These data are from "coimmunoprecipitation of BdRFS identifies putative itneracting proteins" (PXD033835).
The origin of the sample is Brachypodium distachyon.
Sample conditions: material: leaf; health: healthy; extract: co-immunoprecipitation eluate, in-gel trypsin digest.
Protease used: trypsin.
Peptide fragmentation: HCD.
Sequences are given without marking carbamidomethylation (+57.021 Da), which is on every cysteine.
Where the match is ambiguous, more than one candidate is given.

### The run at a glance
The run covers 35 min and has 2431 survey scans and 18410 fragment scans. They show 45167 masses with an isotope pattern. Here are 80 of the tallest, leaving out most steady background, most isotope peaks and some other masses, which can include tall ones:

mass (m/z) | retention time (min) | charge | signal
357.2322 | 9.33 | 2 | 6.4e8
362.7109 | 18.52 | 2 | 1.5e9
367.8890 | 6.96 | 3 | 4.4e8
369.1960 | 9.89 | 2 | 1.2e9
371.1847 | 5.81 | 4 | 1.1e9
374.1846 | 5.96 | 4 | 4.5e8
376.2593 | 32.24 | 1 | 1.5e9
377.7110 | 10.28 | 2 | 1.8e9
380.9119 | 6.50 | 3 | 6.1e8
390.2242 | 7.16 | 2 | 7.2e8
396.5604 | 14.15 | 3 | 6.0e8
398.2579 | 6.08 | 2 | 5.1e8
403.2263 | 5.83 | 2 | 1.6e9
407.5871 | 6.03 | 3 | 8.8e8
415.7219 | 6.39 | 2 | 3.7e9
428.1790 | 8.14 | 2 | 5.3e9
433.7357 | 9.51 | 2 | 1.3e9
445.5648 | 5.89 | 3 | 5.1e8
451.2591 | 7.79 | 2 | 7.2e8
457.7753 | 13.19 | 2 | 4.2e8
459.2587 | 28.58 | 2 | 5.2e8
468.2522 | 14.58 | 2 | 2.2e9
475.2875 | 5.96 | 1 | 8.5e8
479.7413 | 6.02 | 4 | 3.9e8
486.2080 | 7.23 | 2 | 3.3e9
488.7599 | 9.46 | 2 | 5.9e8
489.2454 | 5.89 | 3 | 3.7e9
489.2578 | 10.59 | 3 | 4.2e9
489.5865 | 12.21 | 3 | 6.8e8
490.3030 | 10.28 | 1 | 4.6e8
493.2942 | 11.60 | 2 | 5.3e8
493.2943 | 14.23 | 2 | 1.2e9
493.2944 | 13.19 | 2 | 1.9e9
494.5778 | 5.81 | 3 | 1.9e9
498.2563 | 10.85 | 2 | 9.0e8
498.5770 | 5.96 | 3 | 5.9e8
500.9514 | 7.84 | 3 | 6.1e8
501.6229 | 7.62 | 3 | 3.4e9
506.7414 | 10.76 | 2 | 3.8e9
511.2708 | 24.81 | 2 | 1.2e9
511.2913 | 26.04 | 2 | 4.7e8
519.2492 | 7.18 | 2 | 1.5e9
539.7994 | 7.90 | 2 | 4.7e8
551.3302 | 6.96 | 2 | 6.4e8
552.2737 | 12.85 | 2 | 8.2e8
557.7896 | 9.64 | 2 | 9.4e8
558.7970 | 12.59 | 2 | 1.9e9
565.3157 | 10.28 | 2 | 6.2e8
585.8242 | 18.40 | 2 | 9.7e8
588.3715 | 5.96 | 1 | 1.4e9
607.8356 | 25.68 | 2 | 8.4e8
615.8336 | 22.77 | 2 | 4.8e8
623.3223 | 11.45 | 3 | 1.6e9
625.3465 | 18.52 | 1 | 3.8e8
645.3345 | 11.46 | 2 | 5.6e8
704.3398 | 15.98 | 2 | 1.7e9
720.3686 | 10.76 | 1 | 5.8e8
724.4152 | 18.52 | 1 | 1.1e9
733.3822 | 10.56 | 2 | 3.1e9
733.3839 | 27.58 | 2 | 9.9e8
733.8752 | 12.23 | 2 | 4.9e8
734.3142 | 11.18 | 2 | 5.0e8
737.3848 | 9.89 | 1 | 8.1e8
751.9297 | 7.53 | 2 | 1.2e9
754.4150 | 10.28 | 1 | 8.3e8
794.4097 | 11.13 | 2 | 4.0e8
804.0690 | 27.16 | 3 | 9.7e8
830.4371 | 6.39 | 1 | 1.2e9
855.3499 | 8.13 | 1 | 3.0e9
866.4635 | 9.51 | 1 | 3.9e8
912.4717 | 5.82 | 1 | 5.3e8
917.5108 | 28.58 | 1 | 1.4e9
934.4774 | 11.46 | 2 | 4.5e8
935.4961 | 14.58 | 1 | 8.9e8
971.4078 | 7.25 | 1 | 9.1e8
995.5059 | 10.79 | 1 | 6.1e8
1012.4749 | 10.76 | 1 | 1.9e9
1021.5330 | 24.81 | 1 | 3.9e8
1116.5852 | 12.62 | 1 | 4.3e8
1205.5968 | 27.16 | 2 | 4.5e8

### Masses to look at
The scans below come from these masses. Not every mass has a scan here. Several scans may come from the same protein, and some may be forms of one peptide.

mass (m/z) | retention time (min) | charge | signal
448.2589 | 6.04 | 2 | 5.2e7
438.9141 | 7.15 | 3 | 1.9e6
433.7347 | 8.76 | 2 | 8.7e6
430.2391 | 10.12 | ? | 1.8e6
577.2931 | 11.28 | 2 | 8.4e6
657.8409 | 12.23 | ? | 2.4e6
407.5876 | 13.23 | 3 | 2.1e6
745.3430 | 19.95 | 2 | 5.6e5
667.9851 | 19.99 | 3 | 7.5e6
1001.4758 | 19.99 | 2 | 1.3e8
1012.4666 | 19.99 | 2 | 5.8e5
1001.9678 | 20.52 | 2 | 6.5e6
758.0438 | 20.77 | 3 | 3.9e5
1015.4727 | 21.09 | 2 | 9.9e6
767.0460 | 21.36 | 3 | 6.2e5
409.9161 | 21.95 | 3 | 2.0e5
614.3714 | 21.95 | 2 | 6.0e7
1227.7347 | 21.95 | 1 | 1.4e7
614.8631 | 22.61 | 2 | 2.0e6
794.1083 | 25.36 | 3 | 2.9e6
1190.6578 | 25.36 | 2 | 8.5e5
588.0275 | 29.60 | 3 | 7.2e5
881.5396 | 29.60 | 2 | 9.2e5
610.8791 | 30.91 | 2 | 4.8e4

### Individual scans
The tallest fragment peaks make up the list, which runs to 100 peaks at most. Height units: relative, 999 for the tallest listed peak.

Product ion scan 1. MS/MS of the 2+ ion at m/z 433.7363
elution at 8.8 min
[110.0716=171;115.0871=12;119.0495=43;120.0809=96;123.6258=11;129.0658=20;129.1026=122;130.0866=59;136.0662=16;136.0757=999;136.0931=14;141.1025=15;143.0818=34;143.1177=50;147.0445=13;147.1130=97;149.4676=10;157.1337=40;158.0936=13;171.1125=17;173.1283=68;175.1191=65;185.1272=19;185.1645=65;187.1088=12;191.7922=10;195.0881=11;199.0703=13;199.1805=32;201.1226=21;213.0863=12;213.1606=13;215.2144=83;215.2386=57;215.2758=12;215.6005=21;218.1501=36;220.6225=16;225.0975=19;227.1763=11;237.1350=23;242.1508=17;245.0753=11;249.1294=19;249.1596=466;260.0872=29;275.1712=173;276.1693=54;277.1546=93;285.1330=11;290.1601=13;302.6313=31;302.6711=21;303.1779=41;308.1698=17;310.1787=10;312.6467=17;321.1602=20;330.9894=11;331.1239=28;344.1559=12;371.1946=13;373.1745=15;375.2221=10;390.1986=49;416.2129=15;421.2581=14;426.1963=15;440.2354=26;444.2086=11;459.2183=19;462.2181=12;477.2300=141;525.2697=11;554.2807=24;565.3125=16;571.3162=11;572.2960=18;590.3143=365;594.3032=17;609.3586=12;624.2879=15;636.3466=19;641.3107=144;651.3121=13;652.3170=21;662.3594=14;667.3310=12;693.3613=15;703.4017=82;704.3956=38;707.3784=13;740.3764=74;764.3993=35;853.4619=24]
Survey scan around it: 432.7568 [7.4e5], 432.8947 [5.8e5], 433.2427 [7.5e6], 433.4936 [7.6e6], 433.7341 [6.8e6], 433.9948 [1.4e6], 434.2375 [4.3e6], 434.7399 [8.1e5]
Peptide: YLLSN[Deamidated]GAK (prob. 99%)
Fragment annotation:
| m/z | ion |
|---|---|
| 147.1130 | y(1) |
| 218.1501 | y(2) |
| 275.1712 | y(3) |
| 390.1986 | y(4) |
| 477.2300 | y(5) |
| 590.3143 | y(6) |
| 703.4017 | y(7) |
| 277.1546 | b(2) |
| 129.1026 | y(1)-H2O |
| 130.0866 | y(1)-NH3 |
| 201.1226 | y(2)-NH3 |
| 373.1745 | y(4)-NH3 |
| 459.2183 | y(5)-H2O |
| 249.1596 | a(2) |
| 129.0658 | internal-GA |
| 199.1805 | internal-LL-CO |
| 227.1763 | internal-LL |
| 260.0872 | internal-SN[Deamidated]G |
| 331.1239 | internal-SN[Deamidated]GA |
| 136.0757 | Imm-Y |

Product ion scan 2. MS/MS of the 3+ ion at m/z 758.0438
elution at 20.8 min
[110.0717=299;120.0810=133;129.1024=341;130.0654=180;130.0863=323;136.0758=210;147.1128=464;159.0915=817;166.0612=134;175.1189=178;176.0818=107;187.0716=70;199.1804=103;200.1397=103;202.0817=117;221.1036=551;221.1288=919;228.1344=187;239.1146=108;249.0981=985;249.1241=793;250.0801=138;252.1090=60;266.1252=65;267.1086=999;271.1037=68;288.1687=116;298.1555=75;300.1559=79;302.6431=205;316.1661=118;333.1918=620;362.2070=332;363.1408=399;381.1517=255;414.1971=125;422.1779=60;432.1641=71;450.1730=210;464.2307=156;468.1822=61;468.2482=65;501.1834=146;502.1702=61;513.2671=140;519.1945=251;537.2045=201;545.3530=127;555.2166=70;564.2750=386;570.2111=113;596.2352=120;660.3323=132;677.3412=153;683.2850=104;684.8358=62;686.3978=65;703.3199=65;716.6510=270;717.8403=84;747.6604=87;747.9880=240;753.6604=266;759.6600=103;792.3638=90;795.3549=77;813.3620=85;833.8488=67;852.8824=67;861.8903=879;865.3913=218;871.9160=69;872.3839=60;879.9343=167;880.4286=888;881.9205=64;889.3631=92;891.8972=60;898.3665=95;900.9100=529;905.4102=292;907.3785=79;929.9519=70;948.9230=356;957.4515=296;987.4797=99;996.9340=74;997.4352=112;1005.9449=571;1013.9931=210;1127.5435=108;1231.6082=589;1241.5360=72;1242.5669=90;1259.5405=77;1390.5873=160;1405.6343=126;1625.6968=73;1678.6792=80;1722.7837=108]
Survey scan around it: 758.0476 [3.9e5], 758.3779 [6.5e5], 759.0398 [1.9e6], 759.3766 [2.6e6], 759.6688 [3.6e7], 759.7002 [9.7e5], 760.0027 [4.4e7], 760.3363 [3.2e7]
Peptide: ADLNVPLDDSQN[Deamidated]ITDDTRIR (prob. 55%) / ADLNVPLDDSQ[Deamidated]NITDDTRIR (prob. 30%)
Same sequence; the site is what is uncertain.
Fragment annotation, taking the likeliest candidate:
| m/z | ion |
|---|---|
| 175.1189 | y(1) |
| 545.3530 | y(4) |
| 660.3323 | y(11)++ |
| 717.8403 | y(12)++ |
| 880.4286 | y(15)++ |
| 187.0716 | b(2) |
| 300.1559 | b(3) |
| 414.1971 | b(4) |
| 513.2671 | b(5) |
| 871.9160 | y(15)-NH3++ |

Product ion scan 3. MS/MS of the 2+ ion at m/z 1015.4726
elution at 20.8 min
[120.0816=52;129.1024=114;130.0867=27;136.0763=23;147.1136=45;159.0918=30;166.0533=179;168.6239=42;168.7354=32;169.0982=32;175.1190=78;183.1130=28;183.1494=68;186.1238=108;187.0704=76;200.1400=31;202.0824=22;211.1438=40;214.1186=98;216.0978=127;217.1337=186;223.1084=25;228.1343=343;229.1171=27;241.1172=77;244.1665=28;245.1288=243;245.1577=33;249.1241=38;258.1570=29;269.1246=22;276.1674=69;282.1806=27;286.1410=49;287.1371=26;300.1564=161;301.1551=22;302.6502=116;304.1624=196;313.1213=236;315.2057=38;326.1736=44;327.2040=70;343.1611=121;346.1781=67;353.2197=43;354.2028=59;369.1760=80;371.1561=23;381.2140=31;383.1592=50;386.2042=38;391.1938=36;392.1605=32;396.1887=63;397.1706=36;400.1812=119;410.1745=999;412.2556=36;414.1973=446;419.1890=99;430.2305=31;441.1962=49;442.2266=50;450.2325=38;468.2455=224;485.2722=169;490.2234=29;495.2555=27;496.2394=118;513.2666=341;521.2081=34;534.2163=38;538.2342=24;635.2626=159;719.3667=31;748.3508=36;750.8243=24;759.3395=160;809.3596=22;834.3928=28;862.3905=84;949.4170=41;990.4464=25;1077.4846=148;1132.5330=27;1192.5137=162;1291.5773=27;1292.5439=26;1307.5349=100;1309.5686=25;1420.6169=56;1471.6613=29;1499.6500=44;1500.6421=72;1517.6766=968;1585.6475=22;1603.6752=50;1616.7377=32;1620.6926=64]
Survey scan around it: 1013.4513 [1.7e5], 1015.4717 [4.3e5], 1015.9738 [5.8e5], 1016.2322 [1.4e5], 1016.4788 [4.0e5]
Peptide: ADLNVPLDDSQNITDDT[Formyl]R (prob. 90%)
Fragment annotation:
| m/z | ion |
|---|---|
| 175.1190 | y(1) |
| 304.1624 | y(2) |
| 419.1890 | y(3) |
| 534.2163 | y(4) |
| 635.2626 | y(5) |
| 748.3508 | y(6) |
| 862.3905 | y(7) |
| 990.4464 | y(8) |
| 1077.4846 | y(9) |
| 1192.5137 | y(10) |
| 1307.5349 | y(11) |
| 1420.6169 | y(12) |
| 1517.6766 | y(13) |
| 759.3395 | y(13)++ |
| 1616.7377 | y(14) |
| 187.0704 | b(2) |
| 300.1564 | b(3) |
| 414.1973 | b(4) |
| 513.2666 | b(5) |
| 287.1371 | y(2)-NH3 |
| 1499.6500 | y(13)-H2O |
| 1500.6421 | y(13)-NH3 |
| 750.8243 | y(13)-NH3++ |
| 396.1887 | b(4)-H2O |
| 397.1706 | b(4)-NH3 |
| 495.2555 | b(5)-H2O |
| 496.2394 | b(5)-NH3 |
| 386.2042 | a(4) |
| 485.2722 | a(5) |
| 183.1494 | internal-PL-CO |
| 186.1238 | internal-NV-CO |
| 200.1400 | internal-LN-CO |
| 211.1438 | internal-PL |
| 214.1186 | internal-NV |
| 216.0978 | internal-SQ |
| 228.1343 | internal-LN |
| 229.1171 | internal-DL |
| 326.1736 | internal-PLD |
| 327.2040 | internal-LNV |
| 343.1611 | internal-DLN |
| 441.1962 | internal-PLDD |
| 442.2266 | internal-DLNV |

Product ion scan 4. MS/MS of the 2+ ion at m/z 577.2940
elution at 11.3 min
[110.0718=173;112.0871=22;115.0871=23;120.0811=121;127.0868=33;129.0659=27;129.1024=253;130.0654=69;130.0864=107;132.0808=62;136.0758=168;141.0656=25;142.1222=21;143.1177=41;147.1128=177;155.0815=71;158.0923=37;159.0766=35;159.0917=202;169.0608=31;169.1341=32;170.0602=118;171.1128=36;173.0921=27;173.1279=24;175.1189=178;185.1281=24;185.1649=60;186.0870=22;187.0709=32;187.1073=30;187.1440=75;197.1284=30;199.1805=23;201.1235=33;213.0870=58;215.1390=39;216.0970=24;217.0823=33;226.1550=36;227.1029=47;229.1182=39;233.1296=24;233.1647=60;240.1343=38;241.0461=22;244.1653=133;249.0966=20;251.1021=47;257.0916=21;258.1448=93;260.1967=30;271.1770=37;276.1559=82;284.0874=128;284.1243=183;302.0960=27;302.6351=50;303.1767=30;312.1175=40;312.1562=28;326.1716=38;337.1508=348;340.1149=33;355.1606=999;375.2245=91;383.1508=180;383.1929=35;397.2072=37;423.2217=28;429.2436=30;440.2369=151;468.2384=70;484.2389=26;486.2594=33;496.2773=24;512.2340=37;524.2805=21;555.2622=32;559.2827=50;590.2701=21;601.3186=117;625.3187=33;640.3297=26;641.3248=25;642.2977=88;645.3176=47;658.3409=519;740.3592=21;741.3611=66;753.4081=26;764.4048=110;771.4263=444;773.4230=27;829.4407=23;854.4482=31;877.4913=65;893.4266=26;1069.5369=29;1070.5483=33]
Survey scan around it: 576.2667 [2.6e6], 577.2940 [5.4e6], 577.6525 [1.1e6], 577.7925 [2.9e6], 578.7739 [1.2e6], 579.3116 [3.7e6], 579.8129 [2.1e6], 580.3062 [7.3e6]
Peptide: ADD[Dehydrated]VIGPEVEK (prob. 60%) / AD[Dehydrated]DVIGPEVEK (prob. 25%)
Same sequence; the site is what is uncertain.
Fragment annotation, taking the likeliest candidate:
| m/z | ion |
|---|---|
| 147.1128 | y(1) |
| 276.1559 | y(2) |
| 375.2245 | y(3) |
| 601.3186 | y(5) |
| 658.3409 | y(6) |
| 771.4263 | y(7) |
| 187.0709 | b(2) |
| 284.0874 | b(3) |
| 383.1508 | b(4) |
| 129.1024 | y(1)-H2O |
| 130.0864 | y(1)-NH3 |
| 258.1448 | y(2)-H2O |
| 486.2594 | y(4)-H2O |
| 640.3297 | y(6)-H2O |
| 753.4081 | y(7)-H2O |
| 169.0608 | b(2)-H2O |
| 159.0766 | a(2) |
| 355.1606 | a(4) |
| 284.1243 | internal-GPE |
| 312.1175 | internal-DD[Dehydrated]V |
| 326.1716 | internal-PEV |
| 383.1929 | internal-GPEV |
| 397.2072 | internal-IGPE |

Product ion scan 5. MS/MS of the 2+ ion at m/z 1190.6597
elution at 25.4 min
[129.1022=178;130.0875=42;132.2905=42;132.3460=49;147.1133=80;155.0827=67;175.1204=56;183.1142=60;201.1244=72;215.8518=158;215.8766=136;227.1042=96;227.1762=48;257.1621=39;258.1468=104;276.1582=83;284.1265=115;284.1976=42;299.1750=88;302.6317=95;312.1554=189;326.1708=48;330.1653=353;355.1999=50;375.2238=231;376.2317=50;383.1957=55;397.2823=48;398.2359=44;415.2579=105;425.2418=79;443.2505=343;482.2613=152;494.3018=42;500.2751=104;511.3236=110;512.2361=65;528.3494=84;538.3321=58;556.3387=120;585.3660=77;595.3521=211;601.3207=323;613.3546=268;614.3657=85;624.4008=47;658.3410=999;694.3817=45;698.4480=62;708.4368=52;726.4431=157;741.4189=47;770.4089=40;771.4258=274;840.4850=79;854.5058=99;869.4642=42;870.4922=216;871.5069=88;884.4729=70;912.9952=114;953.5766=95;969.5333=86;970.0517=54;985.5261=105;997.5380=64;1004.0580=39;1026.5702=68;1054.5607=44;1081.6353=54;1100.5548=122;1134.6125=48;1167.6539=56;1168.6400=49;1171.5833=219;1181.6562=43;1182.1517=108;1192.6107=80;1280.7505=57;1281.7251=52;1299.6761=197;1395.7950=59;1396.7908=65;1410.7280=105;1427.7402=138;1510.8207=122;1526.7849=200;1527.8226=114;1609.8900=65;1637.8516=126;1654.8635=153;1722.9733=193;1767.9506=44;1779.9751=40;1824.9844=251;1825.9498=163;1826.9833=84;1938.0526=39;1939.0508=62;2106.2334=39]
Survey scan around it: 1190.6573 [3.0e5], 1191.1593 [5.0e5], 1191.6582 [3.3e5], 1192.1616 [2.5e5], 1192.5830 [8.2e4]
Peptide: LSELLGIQVQKADDVIGPEVEK (prob. 99%)
Fragment annotation:
| m/z | ion |
|---|---|
| 147.1133 | y(1) |
| 276.1582 | y(2) |
| 375.2238 | y(3) |
| 601.3207 | y(5) |
| 658.3410 | y(6) |
| 771.4258 | y(7) |
| 870.4922 | y(8) |
| 985.5261 | y(9) |
| 1100.5548 | y(10) |
| 1171.5833 | y(11) |
| 1299.6761 | y(12) |
| 1427.7402 | y(13) |
| 1526.7849 | y(14) |
| 1654.8635 | y(15) |
| 1767.9506 | y(16) |
| 884.4729 | y(16)++ |
| 1824.9844 | y(17) |
| 912.9952 | y(17)++ |
| 1938.0526 | y(18) |
| 969.5333 | y(18)++ |
| 201.1244 | b(2) |
| 330.1653 | b(3) |
| 443.2505 | b(4) |
| 556.3387 | b(5) |
| 613.3546 | b(6) |
| 726.4431 | b(7) |
| 854.5058 | b(8) |
| 953.5766 | b(9) |
| 1081.6353 | b(10) |
| 1280.7505 | b(12) |
| 1395.7950 | b(13) |
| 1510.8207 | b(14) |
| 1609.8900 | b(15) |
| 1722.9733 | b(16) |
| 1779.9751 | b(17) |
| 129.1022 | y(1)-H2O |
| 130.0875 | y(1)-NH3 |
| 258.1468 | y(2)-H2O |
| 1410.7280 | y(13)-NH3 |
| 1637.8516 | y(15)-NH3 |
| 183.1142 | b(2)-H2O |
| 312.1554 | b(3)-H2O |
| 425.2418 | b(4)-H2O |
| 538.3321 | b(5)-H2O |
| 595.3521 | b(6)-H2O |
| 708.4368 | b(7)-H2O |
| 415.2579 | a(4) |
| 585.3660 | a(6) |
| 698.4480 | a(7) |
| 1181.6562 | p-H2O++ |
| 1182.1517 | p-NH3++ |
| 155.0827 | internal-GP |
| 227.1042 | internal-PE |
| 227.1762 | internal-LL |
| 257.1621 | internal-QK |
| 284.1265 | internal-GPE |
| 284.1976 | internal-LLG |
| 326.1708 | internal-PEV |
| 383.1957 | internal-GPEV |
| 397.2823 | internal-LLGI |
| 1396.7908 | b(13) iso1 |
| 1939.0508 | y(18) iso1 |

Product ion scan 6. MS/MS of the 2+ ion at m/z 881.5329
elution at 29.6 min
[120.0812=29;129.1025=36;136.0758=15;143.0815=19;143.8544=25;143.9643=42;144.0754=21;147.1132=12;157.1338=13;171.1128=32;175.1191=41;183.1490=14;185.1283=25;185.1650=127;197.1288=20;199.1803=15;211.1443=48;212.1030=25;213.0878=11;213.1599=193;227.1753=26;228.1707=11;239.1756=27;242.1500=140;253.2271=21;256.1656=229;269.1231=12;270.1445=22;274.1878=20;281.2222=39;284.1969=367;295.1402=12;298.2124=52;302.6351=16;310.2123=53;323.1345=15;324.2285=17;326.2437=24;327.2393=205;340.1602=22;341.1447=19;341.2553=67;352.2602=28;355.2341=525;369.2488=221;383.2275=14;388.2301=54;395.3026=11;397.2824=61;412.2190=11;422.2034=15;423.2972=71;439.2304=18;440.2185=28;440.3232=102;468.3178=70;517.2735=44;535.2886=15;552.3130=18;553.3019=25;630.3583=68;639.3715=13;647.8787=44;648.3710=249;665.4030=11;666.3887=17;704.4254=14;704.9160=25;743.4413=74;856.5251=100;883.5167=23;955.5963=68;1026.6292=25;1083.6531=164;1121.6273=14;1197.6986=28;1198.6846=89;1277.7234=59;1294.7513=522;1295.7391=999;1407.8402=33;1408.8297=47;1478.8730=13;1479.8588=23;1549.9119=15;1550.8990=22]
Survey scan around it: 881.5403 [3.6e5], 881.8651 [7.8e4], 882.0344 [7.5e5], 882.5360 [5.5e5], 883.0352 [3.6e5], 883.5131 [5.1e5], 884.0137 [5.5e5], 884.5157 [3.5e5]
Peptide: LVAALPNGAVLLLENVR (prob. 99%)
Fragment annotation:
| m/z | ion |
|---|---|
| 175.1191 | y(1) |
| 274.1878 | y(2) |
| 388.2301 | y(3) |
| 517.2735 | y(4) |
| 630.3583 | y(5) |
| 743.4413 | y(6) |
| 856.5251 | y(7) |
| 955.5963 | y(8) |
| 1026.6292 | y(9) |
| 1083.6531 | y(10) |
| 1197.6986 | y(11) |
| 1294.7513 | y(12) |
| 647.8787 | y(12)++ |
| 1407.8402 | y(13) |
| 704.4254 | y(13)++ |
| 1478.8730 | y(14) |
| 1549.9119 | y(15) |
| 213.1599 | b(2) |
| 284.1969 | b(3) |
| 355.2341 | b(4) |
| 468.3178 | b(5) |
| 1277.7234 | y(12)-NH3 |
| 639.3715 | y(12)-NH3++ |
| 185.1650 | a(2) |
| 327.2393 | a(4) |
| 440.3232 | a(5) |
| 143.0815 | internal-AA |
| 157.1338 | internal-AL-CO |
| 171.1128 | internal-VA |
| 183.1490 | internal-LP-CO |
| 185.1283 | internal-AL |
| 199.1803 | internal-LL-CO |
| 211.1443 | internal-LP |
| 212.1030 | internal-PN |
| 227.1753 | internal-LL |
| 242.1500 | internal-VAA |
| 256.1656 | internal-AAL |
| 269.1231 | internal-PNG |
| 326.2437 | internal-VLL |
| 340.1602 | internal-PNGA |
| 397.2824 | internal-AVLL |
| 439.2304 | internal-PNGAV |
| 552.3130 | internal-PNGAVL |

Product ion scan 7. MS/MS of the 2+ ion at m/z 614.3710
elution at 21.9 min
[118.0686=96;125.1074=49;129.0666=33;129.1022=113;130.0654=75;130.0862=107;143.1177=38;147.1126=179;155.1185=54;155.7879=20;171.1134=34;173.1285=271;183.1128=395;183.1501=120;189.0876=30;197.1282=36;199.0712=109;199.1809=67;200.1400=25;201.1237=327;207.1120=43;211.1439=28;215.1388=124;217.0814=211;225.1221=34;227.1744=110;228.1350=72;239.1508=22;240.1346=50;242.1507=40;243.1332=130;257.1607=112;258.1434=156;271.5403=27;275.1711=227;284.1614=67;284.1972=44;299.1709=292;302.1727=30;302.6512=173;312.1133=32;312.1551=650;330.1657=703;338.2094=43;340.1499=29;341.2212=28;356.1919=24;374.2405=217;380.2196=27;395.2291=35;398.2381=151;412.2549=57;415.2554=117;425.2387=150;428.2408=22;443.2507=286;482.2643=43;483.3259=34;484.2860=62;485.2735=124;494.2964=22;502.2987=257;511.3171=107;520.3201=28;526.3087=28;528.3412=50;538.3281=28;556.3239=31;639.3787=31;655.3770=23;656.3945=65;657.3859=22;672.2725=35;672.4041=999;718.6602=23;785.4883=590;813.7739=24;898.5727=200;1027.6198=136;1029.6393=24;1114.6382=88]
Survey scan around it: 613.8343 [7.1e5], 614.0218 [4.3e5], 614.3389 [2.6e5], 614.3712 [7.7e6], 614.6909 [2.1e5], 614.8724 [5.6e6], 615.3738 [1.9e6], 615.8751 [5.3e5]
Against scan 5, the neutral mass is about 1152.58 Da lighter. Shared peaks include scan 5's b(2), b(3), b(4) and y(1). Moved by the same mass: scan 5's y(13) to 275.1711 (y(2) here), y(15) to 502.2987 (y(4) here), y(17) to 672.4041 (y(6) here), y(18) to 785.4883 (y(7) here).
Peptide: LSELLGIQVQK (prob. 99%)
Fragment annotation:
| m/z | ion |
|---|---|
| 147.1126 | y(1) |
| 275.1711 | y(2) |
| 374.2405 | y(3) |
| 502.2987 | y(4) |
| 672.4041 | y(6) |
| 785.4883 | y(7) |
| 898.5727 | y(8) |
| 1027.6198 | y(9) |
| 1114.6382 | y(10) |
| 201.1237 | b(2) |
| 330.1657 | b(3) |
| 443.2507 | b(4) |
| 129.1022 | y(1)-H2O |
| 130.0862 | y(1)-NH3 |
| 257.1607 | y(2)-H2O |
| 258.1434 | y(2)-NH3 |
| 484.2860 | y(4)-H2O |
| 485.2735 | y(4)-NH3 |
| 655.3770 | y(6)-NH3 |
| 183.1128 | b(2)-H2O |
| 312.1551 | b(3)-H2O |
| 425.2387 | b(4)-H2O |
| 538.3281 | b(5)-H2O |
| 173.1285 | a(2) |
| 302.1727 | a(3) |
| 415.2554 | a(4) |
| 143.1177 | internal-LG-CO |
| 171.1134 | internal-LG |
| 189.0876 | internal-SE-CO |
| 199.0712 | internal-SE-H2O |
| 199.1809 | internal-LL-CO |
| 200.1400 | internal-QV-CO |
| 215.1388 | internal-EL-CO |
| 217.0814 | internal-SE |
| 225.1221 | internal-EL-H2O |
| 227.1744 | internal-LL |
| 228.1350 | internal-QV |
| 242.1507 | internal-IQ |
| 243.1332 | internal-EL |
| 284.1972 | internal-LLG |
| 299.1709 | internal-GIQ |
| 341.2212 | internal-IQV |
| 356.1919 | internal-QVQ |
| 398.2381 | internal-GIQV |
| 412.2549 | internal-LGIQ |

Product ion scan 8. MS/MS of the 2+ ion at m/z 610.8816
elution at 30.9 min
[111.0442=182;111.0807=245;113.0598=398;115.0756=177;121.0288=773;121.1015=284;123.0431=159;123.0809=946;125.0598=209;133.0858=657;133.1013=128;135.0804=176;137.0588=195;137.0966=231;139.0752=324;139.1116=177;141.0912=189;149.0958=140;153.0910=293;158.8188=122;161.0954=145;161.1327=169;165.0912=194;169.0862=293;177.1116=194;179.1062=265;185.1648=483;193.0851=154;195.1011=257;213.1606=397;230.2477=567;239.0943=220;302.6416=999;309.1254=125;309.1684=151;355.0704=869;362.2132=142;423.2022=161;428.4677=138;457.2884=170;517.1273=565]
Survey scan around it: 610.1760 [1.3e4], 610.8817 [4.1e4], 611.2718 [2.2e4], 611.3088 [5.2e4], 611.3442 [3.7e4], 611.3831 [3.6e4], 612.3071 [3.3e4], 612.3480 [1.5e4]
Peptide: VILTSHLGRPK (prob. 60%)
Fragment annotation:
| m/z | ion |
|---|---|
| 457.2884 | y(4) |
| 213.1606 | b(2) |
| 185.1648 | a(2) |

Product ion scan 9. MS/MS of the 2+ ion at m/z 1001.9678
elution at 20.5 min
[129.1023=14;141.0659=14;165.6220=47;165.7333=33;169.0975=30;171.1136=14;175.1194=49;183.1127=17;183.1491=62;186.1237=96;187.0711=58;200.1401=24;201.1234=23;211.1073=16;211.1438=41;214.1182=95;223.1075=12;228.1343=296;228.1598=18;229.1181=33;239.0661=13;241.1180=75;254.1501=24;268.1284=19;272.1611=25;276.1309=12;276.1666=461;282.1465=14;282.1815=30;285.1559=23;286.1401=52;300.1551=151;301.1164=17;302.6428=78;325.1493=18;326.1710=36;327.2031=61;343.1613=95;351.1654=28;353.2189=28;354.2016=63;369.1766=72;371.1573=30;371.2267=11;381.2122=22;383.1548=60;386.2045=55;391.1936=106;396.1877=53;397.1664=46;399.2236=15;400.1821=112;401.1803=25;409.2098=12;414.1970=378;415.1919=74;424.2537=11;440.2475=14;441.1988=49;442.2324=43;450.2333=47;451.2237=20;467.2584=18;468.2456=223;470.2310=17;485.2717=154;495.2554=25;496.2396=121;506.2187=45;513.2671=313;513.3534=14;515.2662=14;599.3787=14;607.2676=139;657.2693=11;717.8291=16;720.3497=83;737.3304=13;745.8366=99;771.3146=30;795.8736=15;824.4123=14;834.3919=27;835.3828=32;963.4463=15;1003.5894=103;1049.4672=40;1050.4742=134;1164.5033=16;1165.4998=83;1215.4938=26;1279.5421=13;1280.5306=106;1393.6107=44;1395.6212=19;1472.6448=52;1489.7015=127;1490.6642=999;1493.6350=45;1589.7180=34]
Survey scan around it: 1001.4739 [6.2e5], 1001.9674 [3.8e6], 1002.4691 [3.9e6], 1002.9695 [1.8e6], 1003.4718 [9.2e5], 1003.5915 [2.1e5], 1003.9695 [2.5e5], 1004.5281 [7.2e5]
Relative to scan 3, this peptide measures about 27.01 Da lighter. Recurring here: scan 3's b(2), b(3), b(4), b(5) and y(1). Shifted by that mass: that scan's y(7) to 835.3828, y(8) to 963.4463, y(9) to 1050.4742, y(10) to 1165.4998, y(11) to 1280.5306.
Peptide: ADLNVPLDDSQN[Deamidated]ITDDTR (prob. 65%) / ADLNVPLDDSQ[Deamidated]NITDDTR (prob. 35%)
Same sequence; the site is what is uncertain.
Fragment annotation, taking the likeliest candidate:
| m/z | ion |
|---|---|
| 175.1194 | y(1) |
| 276.1666 | y(2) |
| 391.1936 | y(3) |
| 506.2187 | y(4) |
| 607.2676 | y(5) |
| 720.3497 | y(6) |
| 835.3828 | y(7) |
| 963.4463 | y(8) |
| 1050.4742 | y(9) |
| 1165.4998 | y(10) |
| 1280.5306 | y(11) |
| 1393.6107 | y(12) |
| 1490.6642 | y(13) |
| 745.8366 | y(13)++ |
| 1589.7180 | y(14) |
| 187.0711 | b(2) |
| 300.1551 | b(3) |
| 414.1970 | b(4) |
| 513.2671 | b(5) |
| 1472.6448 | y(13)-H2O |
| 737.3304 | y(13)-NH3++ |
| 282.1465 | b(3)-H2O |
| 396.1877 | b(4)-H2O |
| 397.1664 | b(4)-NH3 |
| 495.2554 | b(5)-H2O |
| 496.2396 | b(5)-NH3 |
| 272.1611 | a(3) |
| 386.2045 | a(4) |
| 485.2717 | a(5) |
| 183.1491 | internal-PL-CO |
| 186.1237 | internal-NV-CO |
| 200.1401 | internal-LN-CO |
| 201.1234 | internal-DL-CO |
| 211.1438 | internal-PL |
| 214.1182 | internal-NV |
| 228.1343 | internal-LN |
| 229.1181 | internal-DL |
| 326.1710 | internal-PLD |
| 327.2031 | internal-LNV |
| 343.1613 | internal-DLN |
| 424.2537 | internal-LNVP |
| 441.1988 | internal-PLDD |
| 442.2324 | internal-DLNV |

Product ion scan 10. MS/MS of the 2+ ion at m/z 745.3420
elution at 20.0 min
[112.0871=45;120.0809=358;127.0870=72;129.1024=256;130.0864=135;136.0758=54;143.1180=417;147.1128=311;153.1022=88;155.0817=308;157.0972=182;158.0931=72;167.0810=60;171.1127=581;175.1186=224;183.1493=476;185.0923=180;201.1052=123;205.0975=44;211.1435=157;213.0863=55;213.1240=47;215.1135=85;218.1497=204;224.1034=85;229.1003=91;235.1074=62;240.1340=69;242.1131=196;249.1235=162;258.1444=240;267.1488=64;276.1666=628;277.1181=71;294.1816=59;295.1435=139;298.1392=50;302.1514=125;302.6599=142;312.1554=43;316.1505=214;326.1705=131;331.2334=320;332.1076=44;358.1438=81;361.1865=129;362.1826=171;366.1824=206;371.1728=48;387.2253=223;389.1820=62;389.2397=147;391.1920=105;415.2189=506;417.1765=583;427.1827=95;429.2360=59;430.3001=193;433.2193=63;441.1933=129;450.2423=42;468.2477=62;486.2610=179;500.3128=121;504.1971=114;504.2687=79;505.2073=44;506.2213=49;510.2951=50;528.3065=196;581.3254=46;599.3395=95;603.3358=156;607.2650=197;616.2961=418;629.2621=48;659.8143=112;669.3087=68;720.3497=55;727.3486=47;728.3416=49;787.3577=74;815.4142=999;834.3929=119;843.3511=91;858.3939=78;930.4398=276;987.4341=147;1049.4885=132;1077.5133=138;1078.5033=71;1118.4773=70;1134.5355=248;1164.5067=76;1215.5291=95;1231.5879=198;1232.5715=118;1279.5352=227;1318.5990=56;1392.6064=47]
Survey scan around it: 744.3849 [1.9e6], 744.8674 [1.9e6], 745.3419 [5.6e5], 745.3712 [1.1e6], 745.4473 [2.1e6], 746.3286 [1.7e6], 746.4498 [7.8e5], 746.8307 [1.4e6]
Peptide: PLDDSQNITDDTR (prob. 99%)
Fragment annotation:
| m/z | ion |
|---|---|
| 175.1186 | y(1) |
| 276.1666 | y(2) |
| 391.1920 | y(3) |
| 506.2213 | y(4) |
| 607.2650 | y(5) |
| 720.3497 | y(6) |
| 834.3929 | y(7) |
| 1049.4885 | y(9) |
| 1164.5067 | y(10) |
| 1279.5352 | y(11) |
| 1392.6064 | y(12) |
| 211.1435 | b(2) |
| 326.1705 | b(3) |
| 441.1933 | b(4) |
| 158.0931 | y(1)-NH3 |
| 183.1493 | a(2) |
| 112.0871 | Imm-R-NH3 |

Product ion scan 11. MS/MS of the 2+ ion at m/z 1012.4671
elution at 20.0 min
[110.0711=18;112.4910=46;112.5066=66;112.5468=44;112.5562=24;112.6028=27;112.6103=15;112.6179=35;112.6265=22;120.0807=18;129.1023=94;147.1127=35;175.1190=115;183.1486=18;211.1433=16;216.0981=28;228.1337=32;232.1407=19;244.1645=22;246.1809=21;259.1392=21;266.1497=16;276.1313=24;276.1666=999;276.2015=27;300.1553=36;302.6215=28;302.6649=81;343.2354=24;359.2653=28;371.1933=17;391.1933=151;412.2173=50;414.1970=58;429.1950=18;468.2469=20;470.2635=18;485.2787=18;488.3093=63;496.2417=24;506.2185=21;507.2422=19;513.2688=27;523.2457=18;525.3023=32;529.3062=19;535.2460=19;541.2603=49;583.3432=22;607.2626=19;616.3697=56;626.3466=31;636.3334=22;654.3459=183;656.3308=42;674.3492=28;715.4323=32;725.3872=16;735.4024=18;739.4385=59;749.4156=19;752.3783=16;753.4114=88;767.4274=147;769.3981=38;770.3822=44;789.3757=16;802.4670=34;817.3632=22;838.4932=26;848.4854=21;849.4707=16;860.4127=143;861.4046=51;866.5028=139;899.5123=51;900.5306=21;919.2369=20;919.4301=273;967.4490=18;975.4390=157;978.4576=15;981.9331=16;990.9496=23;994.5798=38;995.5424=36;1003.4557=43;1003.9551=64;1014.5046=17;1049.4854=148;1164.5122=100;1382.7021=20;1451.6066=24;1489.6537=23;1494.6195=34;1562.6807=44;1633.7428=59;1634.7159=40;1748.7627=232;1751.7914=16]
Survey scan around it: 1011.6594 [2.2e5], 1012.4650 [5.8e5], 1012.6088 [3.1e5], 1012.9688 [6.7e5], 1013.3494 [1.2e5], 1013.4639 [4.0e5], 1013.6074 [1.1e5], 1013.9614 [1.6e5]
Peptide: no confident match

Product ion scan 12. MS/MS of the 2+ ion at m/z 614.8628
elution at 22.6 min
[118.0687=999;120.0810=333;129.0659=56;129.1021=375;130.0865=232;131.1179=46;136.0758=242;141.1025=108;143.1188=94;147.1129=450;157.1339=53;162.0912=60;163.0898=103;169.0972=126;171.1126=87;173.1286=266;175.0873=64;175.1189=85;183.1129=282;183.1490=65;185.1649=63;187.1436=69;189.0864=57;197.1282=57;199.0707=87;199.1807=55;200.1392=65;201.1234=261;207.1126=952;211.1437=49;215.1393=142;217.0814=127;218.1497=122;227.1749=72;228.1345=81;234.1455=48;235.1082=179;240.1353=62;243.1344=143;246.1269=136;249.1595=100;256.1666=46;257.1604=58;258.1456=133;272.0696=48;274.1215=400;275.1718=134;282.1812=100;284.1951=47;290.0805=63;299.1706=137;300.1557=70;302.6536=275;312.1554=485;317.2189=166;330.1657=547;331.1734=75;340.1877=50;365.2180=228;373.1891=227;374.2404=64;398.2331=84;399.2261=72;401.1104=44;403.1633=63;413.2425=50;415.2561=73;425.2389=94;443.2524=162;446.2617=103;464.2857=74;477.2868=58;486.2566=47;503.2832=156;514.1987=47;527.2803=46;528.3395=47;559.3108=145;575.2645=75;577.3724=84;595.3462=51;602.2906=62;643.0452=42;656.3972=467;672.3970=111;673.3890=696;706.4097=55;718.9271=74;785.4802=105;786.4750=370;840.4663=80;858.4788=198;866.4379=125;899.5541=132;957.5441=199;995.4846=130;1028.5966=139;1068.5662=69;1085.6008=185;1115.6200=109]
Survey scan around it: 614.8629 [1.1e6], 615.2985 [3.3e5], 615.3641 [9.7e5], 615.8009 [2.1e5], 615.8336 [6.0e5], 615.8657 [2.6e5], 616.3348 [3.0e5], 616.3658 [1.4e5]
Against scan 7, the neutral mass is about 0.98 Da heavier. The peaks in common include that scan's b(2), b(3), b(4), y(1), y(2) and y(3). Moved by the same mass: that scan's y(4) to 503.2832, y(6) to 673.3890, y(7) to 786.4750, y(8) to 899.5541, y(9) to 1028.5966.
Peptide: LSELLGIQ[Deamidated]VQK (prob. 98%)
Fragment annotation:
| m/z | ion |
|---|---|
| 147.1129 | y(1) |
| 275.1718 | y(2) |
| 374.2404 | y(3) |
| 503.2832 | y(4) |
| 673.3890 | y(6) |
| 786.4750 | y(7) |
| 899.5541 | y(8) |
| 1028.5966 | y(9) |
| 201.1234 | b(2) |
| 330.1657 | b(3) |
| 443.2524 | b(4) |
| 129.1021 | y(1)-H2O |
| 130.0865 | y(1)-NH3 |
| 257.1604 | y(2)-H2O |
| 258.1456 | y(2)-NH3 |
| 486.2566 | y(4)-NH3 |
| 183.1129 | b(2)-H2O |
| 312.1554 | b(3)-H2O |
| 425.2389 | b(4)-H2O |
| 595.3462 | b(6)-H2O |
| 173.1286 | a(2) |
| 415.2561 | a(4) |
| 284.1951 | internal-LLG |
| 300.1557 | internal-GIQ[Deamidated] |
| 399.2261 | internal-GIQ[Deamidated]V |
| 413.2425 | internal-ELLG |

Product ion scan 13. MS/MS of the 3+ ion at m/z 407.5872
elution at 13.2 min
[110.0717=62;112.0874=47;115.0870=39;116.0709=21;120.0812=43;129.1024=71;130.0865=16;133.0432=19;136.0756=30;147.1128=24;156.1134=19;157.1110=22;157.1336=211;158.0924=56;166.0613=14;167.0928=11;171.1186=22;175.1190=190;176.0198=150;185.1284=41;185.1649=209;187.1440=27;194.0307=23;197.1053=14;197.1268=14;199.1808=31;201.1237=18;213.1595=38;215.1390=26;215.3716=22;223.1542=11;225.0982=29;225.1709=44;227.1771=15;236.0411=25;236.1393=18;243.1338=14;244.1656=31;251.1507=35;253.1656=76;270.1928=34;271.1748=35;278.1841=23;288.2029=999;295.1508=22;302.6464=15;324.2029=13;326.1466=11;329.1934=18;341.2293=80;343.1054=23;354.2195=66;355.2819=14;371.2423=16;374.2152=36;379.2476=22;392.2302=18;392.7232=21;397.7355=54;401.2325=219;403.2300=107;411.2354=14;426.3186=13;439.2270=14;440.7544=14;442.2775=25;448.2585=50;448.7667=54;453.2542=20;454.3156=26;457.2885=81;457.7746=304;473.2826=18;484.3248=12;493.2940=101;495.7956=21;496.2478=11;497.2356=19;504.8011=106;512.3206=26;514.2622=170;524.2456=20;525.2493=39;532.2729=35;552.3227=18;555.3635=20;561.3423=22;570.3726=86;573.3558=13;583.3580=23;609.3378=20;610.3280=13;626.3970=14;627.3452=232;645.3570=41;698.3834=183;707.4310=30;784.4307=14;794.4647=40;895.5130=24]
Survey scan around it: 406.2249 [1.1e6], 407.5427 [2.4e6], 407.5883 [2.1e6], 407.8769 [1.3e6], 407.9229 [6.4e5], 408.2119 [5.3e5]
Peptide: VILTSHLGRPK (prob. 99%)
Fragment annotation:
| m/z | ion |
|---|---|
| 147.1128 | y(1) |
| 244.1656 | y(2) |
| 457.2885 | y(4) |
| 570.3726 | y(5) |
| 707.4310 | y(6) |
| 354.2195 | y(6)++ |
| 794.4647 | y(7) |
| 397.7355 | y(7)++ |
| 895.5130 | y(8) |
| 448.2585 | y(8)++ |
| 504.8011 | y(9)++ |
| 561.3423 | y(10)++ |
| 213.1595 | b(2) |
| 129.1024 | y(1)-H2O |
| 130.0865 | y(1)-NH3 |
| 495.7956 | y(9)-H2O++ |
| 185.1649 | a(2) |
| 110.0717 | Imm-H |
| 112.0874 | Imm-R-NH3 |

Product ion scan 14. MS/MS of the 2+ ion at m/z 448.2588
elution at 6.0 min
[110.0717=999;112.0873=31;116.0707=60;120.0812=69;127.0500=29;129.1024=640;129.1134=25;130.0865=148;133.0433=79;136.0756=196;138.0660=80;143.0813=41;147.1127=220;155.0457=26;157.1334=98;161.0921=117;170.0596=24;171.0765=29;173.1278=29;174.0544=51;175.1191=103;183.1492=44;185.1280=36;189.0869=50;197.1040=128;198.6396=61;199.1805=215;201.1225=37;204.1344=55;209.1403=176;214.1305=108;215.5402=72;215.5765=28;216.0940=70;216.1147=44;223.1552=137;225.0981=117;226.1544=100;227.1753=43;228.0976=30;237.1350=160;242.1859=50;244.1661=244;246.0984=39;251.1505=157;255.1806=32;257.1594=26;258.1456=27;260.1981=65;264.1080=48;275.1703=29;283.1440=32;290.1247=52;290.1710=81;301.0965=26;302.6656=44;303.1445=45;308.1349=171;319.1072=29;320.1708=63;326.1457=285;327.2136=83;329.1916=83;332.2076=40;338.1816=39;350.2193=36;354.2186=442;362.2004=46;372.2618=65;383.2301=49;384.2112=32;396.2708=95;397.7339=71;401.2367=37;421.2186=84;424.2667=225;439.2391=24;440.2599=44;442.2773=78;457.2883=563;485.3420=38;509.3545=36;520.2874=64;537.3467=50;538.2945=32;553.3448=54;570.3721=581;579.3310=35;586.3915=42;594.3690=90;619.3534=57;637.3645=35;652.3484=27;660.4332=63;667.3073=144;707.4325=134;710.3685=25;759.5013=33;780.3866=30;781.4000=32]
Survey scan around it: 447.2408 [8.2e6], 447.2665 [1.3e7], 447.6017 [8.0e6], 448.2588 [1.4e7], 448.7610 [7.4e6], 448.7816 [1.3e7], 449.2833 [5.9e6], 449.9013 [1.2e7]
Compared with scan 13, this peptide measures about 325.24 Da lighter. Recurring here: scan 13's y(1), y(2), y(4), y(5), y(6), y(6)++ and y(7)++.
Peptide: TSHLGRPK (prob. 99%)
Fragment annotation:
| m/z | ion |
|---|---|
| 147.1127 | y(1) |
| 244.1661 | y(2) |
| 457.2883 | y(4) |
| 570.3721 | y(5) |
| 707.4325 | y(6) |
| 354.2186 | y(6)++ |
| 397.7339 | y(7)++ |
| 189.0869 | b(2) |
| 326.1457 | b(3) |
| 652.3484 | b(6) |
| 129.1024 | y(1)-H2O |
| 130.0865 | y(1)-NH3 |
| 226.1544 | y(2)-H2O |
| 440.2599 | y(4)-NH3 |
| 553.3448 | y(5)-NH3 |
| 171.0765 | b(2)-H2O |
| 308.1349 | b(3)-H2O |
| 421.2186 | b(4)-H2O |
| 161.0921 | a(2) |
| 197.1040 | internal-SH-CO |
| 214.1305 | internal-GR |
| 223.1552 | internal-HL-CO |
| 225.0981 | internal-SH |
| 251.1505 | internal-HL |
| 320.1708 | internal-SHL-H2O |
| 327.2136 | internal-LGR |
| 338.1816 | internal-SHL |
| 424.2667 | internal-LGRP |
| 110.0717 | Imm-H |
| 112.0873 | Imm-R-NH3 |
| 129.1134 | Imm-R |

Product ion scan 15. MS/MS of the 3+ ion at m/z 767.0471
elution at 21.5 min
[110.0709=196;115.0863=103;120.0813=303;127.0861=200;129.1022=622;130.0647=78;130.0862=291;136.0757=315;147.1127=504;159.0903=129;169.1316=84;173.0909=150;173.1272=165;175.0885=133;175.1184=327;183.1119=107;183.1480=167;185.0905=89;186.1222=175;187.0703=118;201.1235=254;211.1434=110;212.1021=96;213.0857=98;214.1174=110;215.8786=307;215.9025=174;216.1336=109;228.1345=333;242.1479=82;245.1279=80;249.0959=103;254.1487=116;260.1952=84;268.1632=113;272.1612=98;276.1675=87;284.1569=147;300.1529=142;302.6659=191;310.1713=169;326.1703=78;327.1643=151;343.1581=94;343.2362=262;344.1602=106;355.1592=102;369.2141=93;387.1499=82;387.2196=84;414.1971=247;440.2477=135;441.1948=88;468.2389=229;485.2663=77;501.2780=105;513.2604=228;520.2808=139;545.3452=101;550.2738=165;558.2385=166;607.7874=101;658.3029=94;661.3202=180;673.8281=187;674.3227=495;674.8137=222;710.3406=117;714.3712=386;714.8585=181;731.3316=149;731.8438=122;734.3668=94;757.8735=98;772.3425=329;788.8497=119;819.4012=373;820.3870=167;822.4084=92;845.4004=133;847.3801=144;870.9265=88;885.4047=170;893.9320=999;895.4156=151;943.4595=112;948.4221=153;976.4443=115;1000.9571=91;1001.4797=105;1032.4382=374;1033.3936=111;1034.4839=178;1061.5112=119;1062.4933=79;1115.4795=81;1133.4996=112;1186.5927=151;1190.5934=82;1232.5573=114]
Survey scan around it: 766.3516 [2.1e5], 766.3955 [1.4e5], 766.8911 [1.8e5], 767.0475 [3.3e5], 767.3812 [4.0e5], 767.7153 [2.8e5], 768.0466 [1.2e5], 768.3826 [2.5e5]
Peptide: ADLNVPLDDS[Formyl]QNITDDTRIR (prob. 20%) / ADLNVPLDDSQNIT[Formyl]DDTRIR (prob. 15%)
Same sequence; the site is what is uncertain.
Fragment annotation, taking the likeliest candidate:
| m/z | ion |
|---|---|
| 175.1184 | y(1) |
| 545.3452 | y(4) |
| 673.8281 | y(11)++ |
| 731.3316 | y(12)++ |
| 788.8497 | y(13)++ |
| 845.4004 | y(14)++ |
| 893.9320 | y(15)++ |
| 943.4595 | y(16)++ |
| 187.0703 | b(2) |
| 300.1529 | b(3) |
| 414.1971 | b(4) |
| 513.2604 | b(5) |
| 885.4047 | y(15)-NH3++ |
| 272.1612 | a(3) |
| 485.2663 | a(5) |

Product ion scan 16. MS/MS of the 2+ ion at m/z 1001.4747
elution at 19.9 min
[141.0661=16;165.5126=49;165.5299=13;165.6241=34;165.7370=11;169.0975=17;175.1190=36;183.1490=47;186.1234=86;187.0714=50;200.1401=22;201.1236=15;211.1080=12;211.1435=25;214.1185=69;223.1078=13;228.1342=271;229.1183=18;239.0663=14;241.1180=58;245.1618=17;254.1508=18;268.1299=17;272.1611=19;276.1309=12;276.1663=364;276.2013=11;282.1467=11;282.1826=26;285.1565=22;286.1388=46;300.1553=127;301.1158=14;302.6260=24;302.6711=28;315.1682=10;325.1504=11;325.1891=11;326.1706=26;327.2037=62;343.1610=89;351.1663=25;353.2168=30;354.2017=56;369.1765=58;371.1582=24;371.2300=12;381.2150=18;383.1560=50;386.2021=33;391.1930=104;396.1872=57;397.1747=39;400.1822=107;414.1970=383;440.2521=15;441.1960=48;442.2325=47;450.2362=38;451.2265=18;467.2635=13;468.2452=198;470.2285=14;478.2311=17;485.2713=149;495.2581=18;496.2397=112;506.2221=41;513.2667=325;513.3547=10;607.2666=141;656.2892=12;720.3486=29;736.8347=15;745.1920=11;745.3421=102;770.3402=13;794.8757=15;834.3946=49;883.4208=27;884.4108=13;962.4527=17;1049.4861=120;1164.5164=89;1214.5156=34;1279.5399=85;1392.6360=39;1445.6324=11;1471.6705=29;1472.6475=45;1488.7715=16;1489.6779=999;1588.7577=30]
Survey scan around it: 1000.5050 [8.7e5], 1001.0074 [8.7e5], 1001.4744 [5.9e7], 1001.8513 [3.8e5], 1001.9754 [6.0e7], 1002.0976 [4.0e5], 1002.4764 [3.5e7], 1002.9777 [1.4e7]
Against scan 3, the neutral mass is about 28.00 Da lighter. The peaks in common include that scan's b(2), b(3), b(4), b(5) and y(1). Moved by the same mass: scan 3's y(2) to 276.1663, y(3) to 391.1930, y(4) to 506.2221, y(5) to 607.2666, y(6) to 720.3486.
Peptide: ADLNVPLDDSQNITDDTR (prob. 99%)
Fragment annotation:
| m/z | ion |
|---|---|
| 175.1190 | y(1) |
| 276.1663 | y(2) |
| 391.1930 | y(3) |
| 506.2221 | y(4) |
| 607.2666 | y(5) |
| 720.3486 | y(6) |
| 834.3946 | y(7) |
| 962.4527 | y(8) |
| 1049.4861 | y(9) |
| 1164.5164 | y(10) |
| 1279.5399 | y(11) |
| 1392.6360 | y(12) |
| 1489.6779 | y(13) |
| 745.3421 | y(13)++ |
| 1588.7577 | y(14) |
| 794.8757 | y(14)++ |
| 187.0714 | b(2) |
| 300.1553 | b(3) |
| 414.1970 | b(4) |
| 513.2667 | b(5) |
| 1471.6705 | y(13)-H2O |
| 1472.6475 | y(13)-NH3 |
| 736.8347 | y(13)-NH3++ |
| 282.1467 | b(3)-H2O |
| 396.1872 | b(4)-H2O |
| 397.1747 | b(4)-NH3 |
| 495.2581 | b(5)-H2O |
| 496.2397 | b(5)-NH3 |
| 272.1611 | a(3) |
| 386.2021 | a(4) |
| 485.2713 | a(5) |
| 183.1490 | internal-PL-CO |
| 186.1234 | internal-NV-CO |
| 200.1401 | internal-LN-CO |
| 201.1236 | internal-DL-CO |
| 211.1435 | internal-PL |
| 214.1185 | internal-NV |
| 228.1342 | internal-LN |
| 229.1183 | internal-DL |
| 326.1706 | internal-PLD |
| 327.2037 | internal-LNV |
| 343.1610 | internal-DLN |
| 441.1960 | internal-PLDD |
| 442.2325 | internal-DLNV |
| 656.2892 | internal-PLDDSQ |

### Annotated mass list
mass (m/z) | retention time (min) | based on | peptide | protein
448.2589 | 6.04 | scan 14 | TSHLGRPK | Phosphoglycerate kinase (I1HI26)
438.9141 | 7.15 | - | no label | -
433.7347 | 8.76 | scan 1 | YLLSN[Deamidated]GAK | Phosphoglycerate kinase (I1HI26)
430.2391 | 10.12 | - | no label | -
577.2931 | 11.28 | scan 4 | ADD[Dehydrated]VIGPEVEK (site uncertain) | Phosphoglycerate kinase (I1HI26)
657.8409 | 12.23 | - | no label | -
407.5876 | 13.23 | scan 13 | VILTSHLGRPK | Phosphoglycerate kinase (I1HI26)
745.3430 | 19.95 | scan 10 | PLDDSQNITDDTR | Phosphoglycerate kinase (I1HI26)
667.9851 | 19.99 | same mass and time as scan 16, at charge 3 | ADLNVPLDDSQNITDDTR | Phosphoglycerate kinase (I1HI26)
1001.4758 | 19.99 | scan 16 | ADLNVPLDDSQNITDDTR | Phosphoglycerate kinase (I1HI26)
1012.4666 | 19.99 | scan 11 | no label | -
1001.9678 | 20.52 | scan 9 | ADLNVPLDDSQN[Deamidated]ITDDTR (site uncertain) | Phosphoglycerate kinase (I1HI26)
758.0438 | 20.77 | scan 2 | ADLNVPLDDSQN[Deamidated]ITDDTRIR (site uncertain) | Phosphoglycerate kinase (I1HI26)
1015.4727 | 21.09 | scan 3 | ADLNVPLDDSQNITDDT[Formyl]R | Phosphoglycerate kinase (I1HI26)
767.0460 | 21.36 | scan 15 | ADLNVPLDDS[Formyl]QNITDDTRIR (only a guess) | Phosphoglycerate kinase (I1HI26), if the peptide is right
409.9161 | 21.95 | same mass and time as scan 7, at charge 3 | LSELLGIQVQK | Phosphoglycerate kinase (I1HI26)
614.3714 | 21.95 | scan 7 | LSELLGIQVQK | Phosphoglycerate kinase (I1HI26)
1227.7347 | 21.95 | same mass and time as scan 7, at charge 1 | LSELLGIQVQK | Phosphoglycerate kinase (I1HI26)
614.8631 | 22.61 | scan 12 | LSELLGIQ[Deamidated]VQK | Phosphoglycerate kinase (I1HI26)
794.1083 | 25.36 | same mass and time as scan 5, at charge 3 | LSELLGIQVQKADDVIGPEVEK | Phosphoglycerate kinase (I1HI26)
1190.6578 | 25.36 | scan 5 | LSELLGIQVQKADDVIGPEVEK | Phosphoglycerate kinase (I1HI26)
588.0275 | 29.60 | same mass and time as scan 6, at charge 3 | LVAALPNGAVLLLENVR | Phosphoglycerate kinase (I1HI26)
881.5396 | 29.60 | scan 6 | LVAALPNGAVLLLENVR | Phosphoglycerate kinase (I1HI26)
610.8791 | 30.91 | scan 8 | VILTSHLGRPK (uncertain) | Phosphoglycerate kinase (I1HI26), if the peptide is right

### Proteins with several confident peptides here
- Scans 1, 2, 3, 4, 5, 6, 7, 9, 10, 12, 13, 14 and 16: 10 peptides of Phosphoglycerate kinase (LOC100831948, I1HI26). These scans cover residues 97-116, 124-142 and 157-195 of its 482 residues. Scans 8 and 15 may belong here too.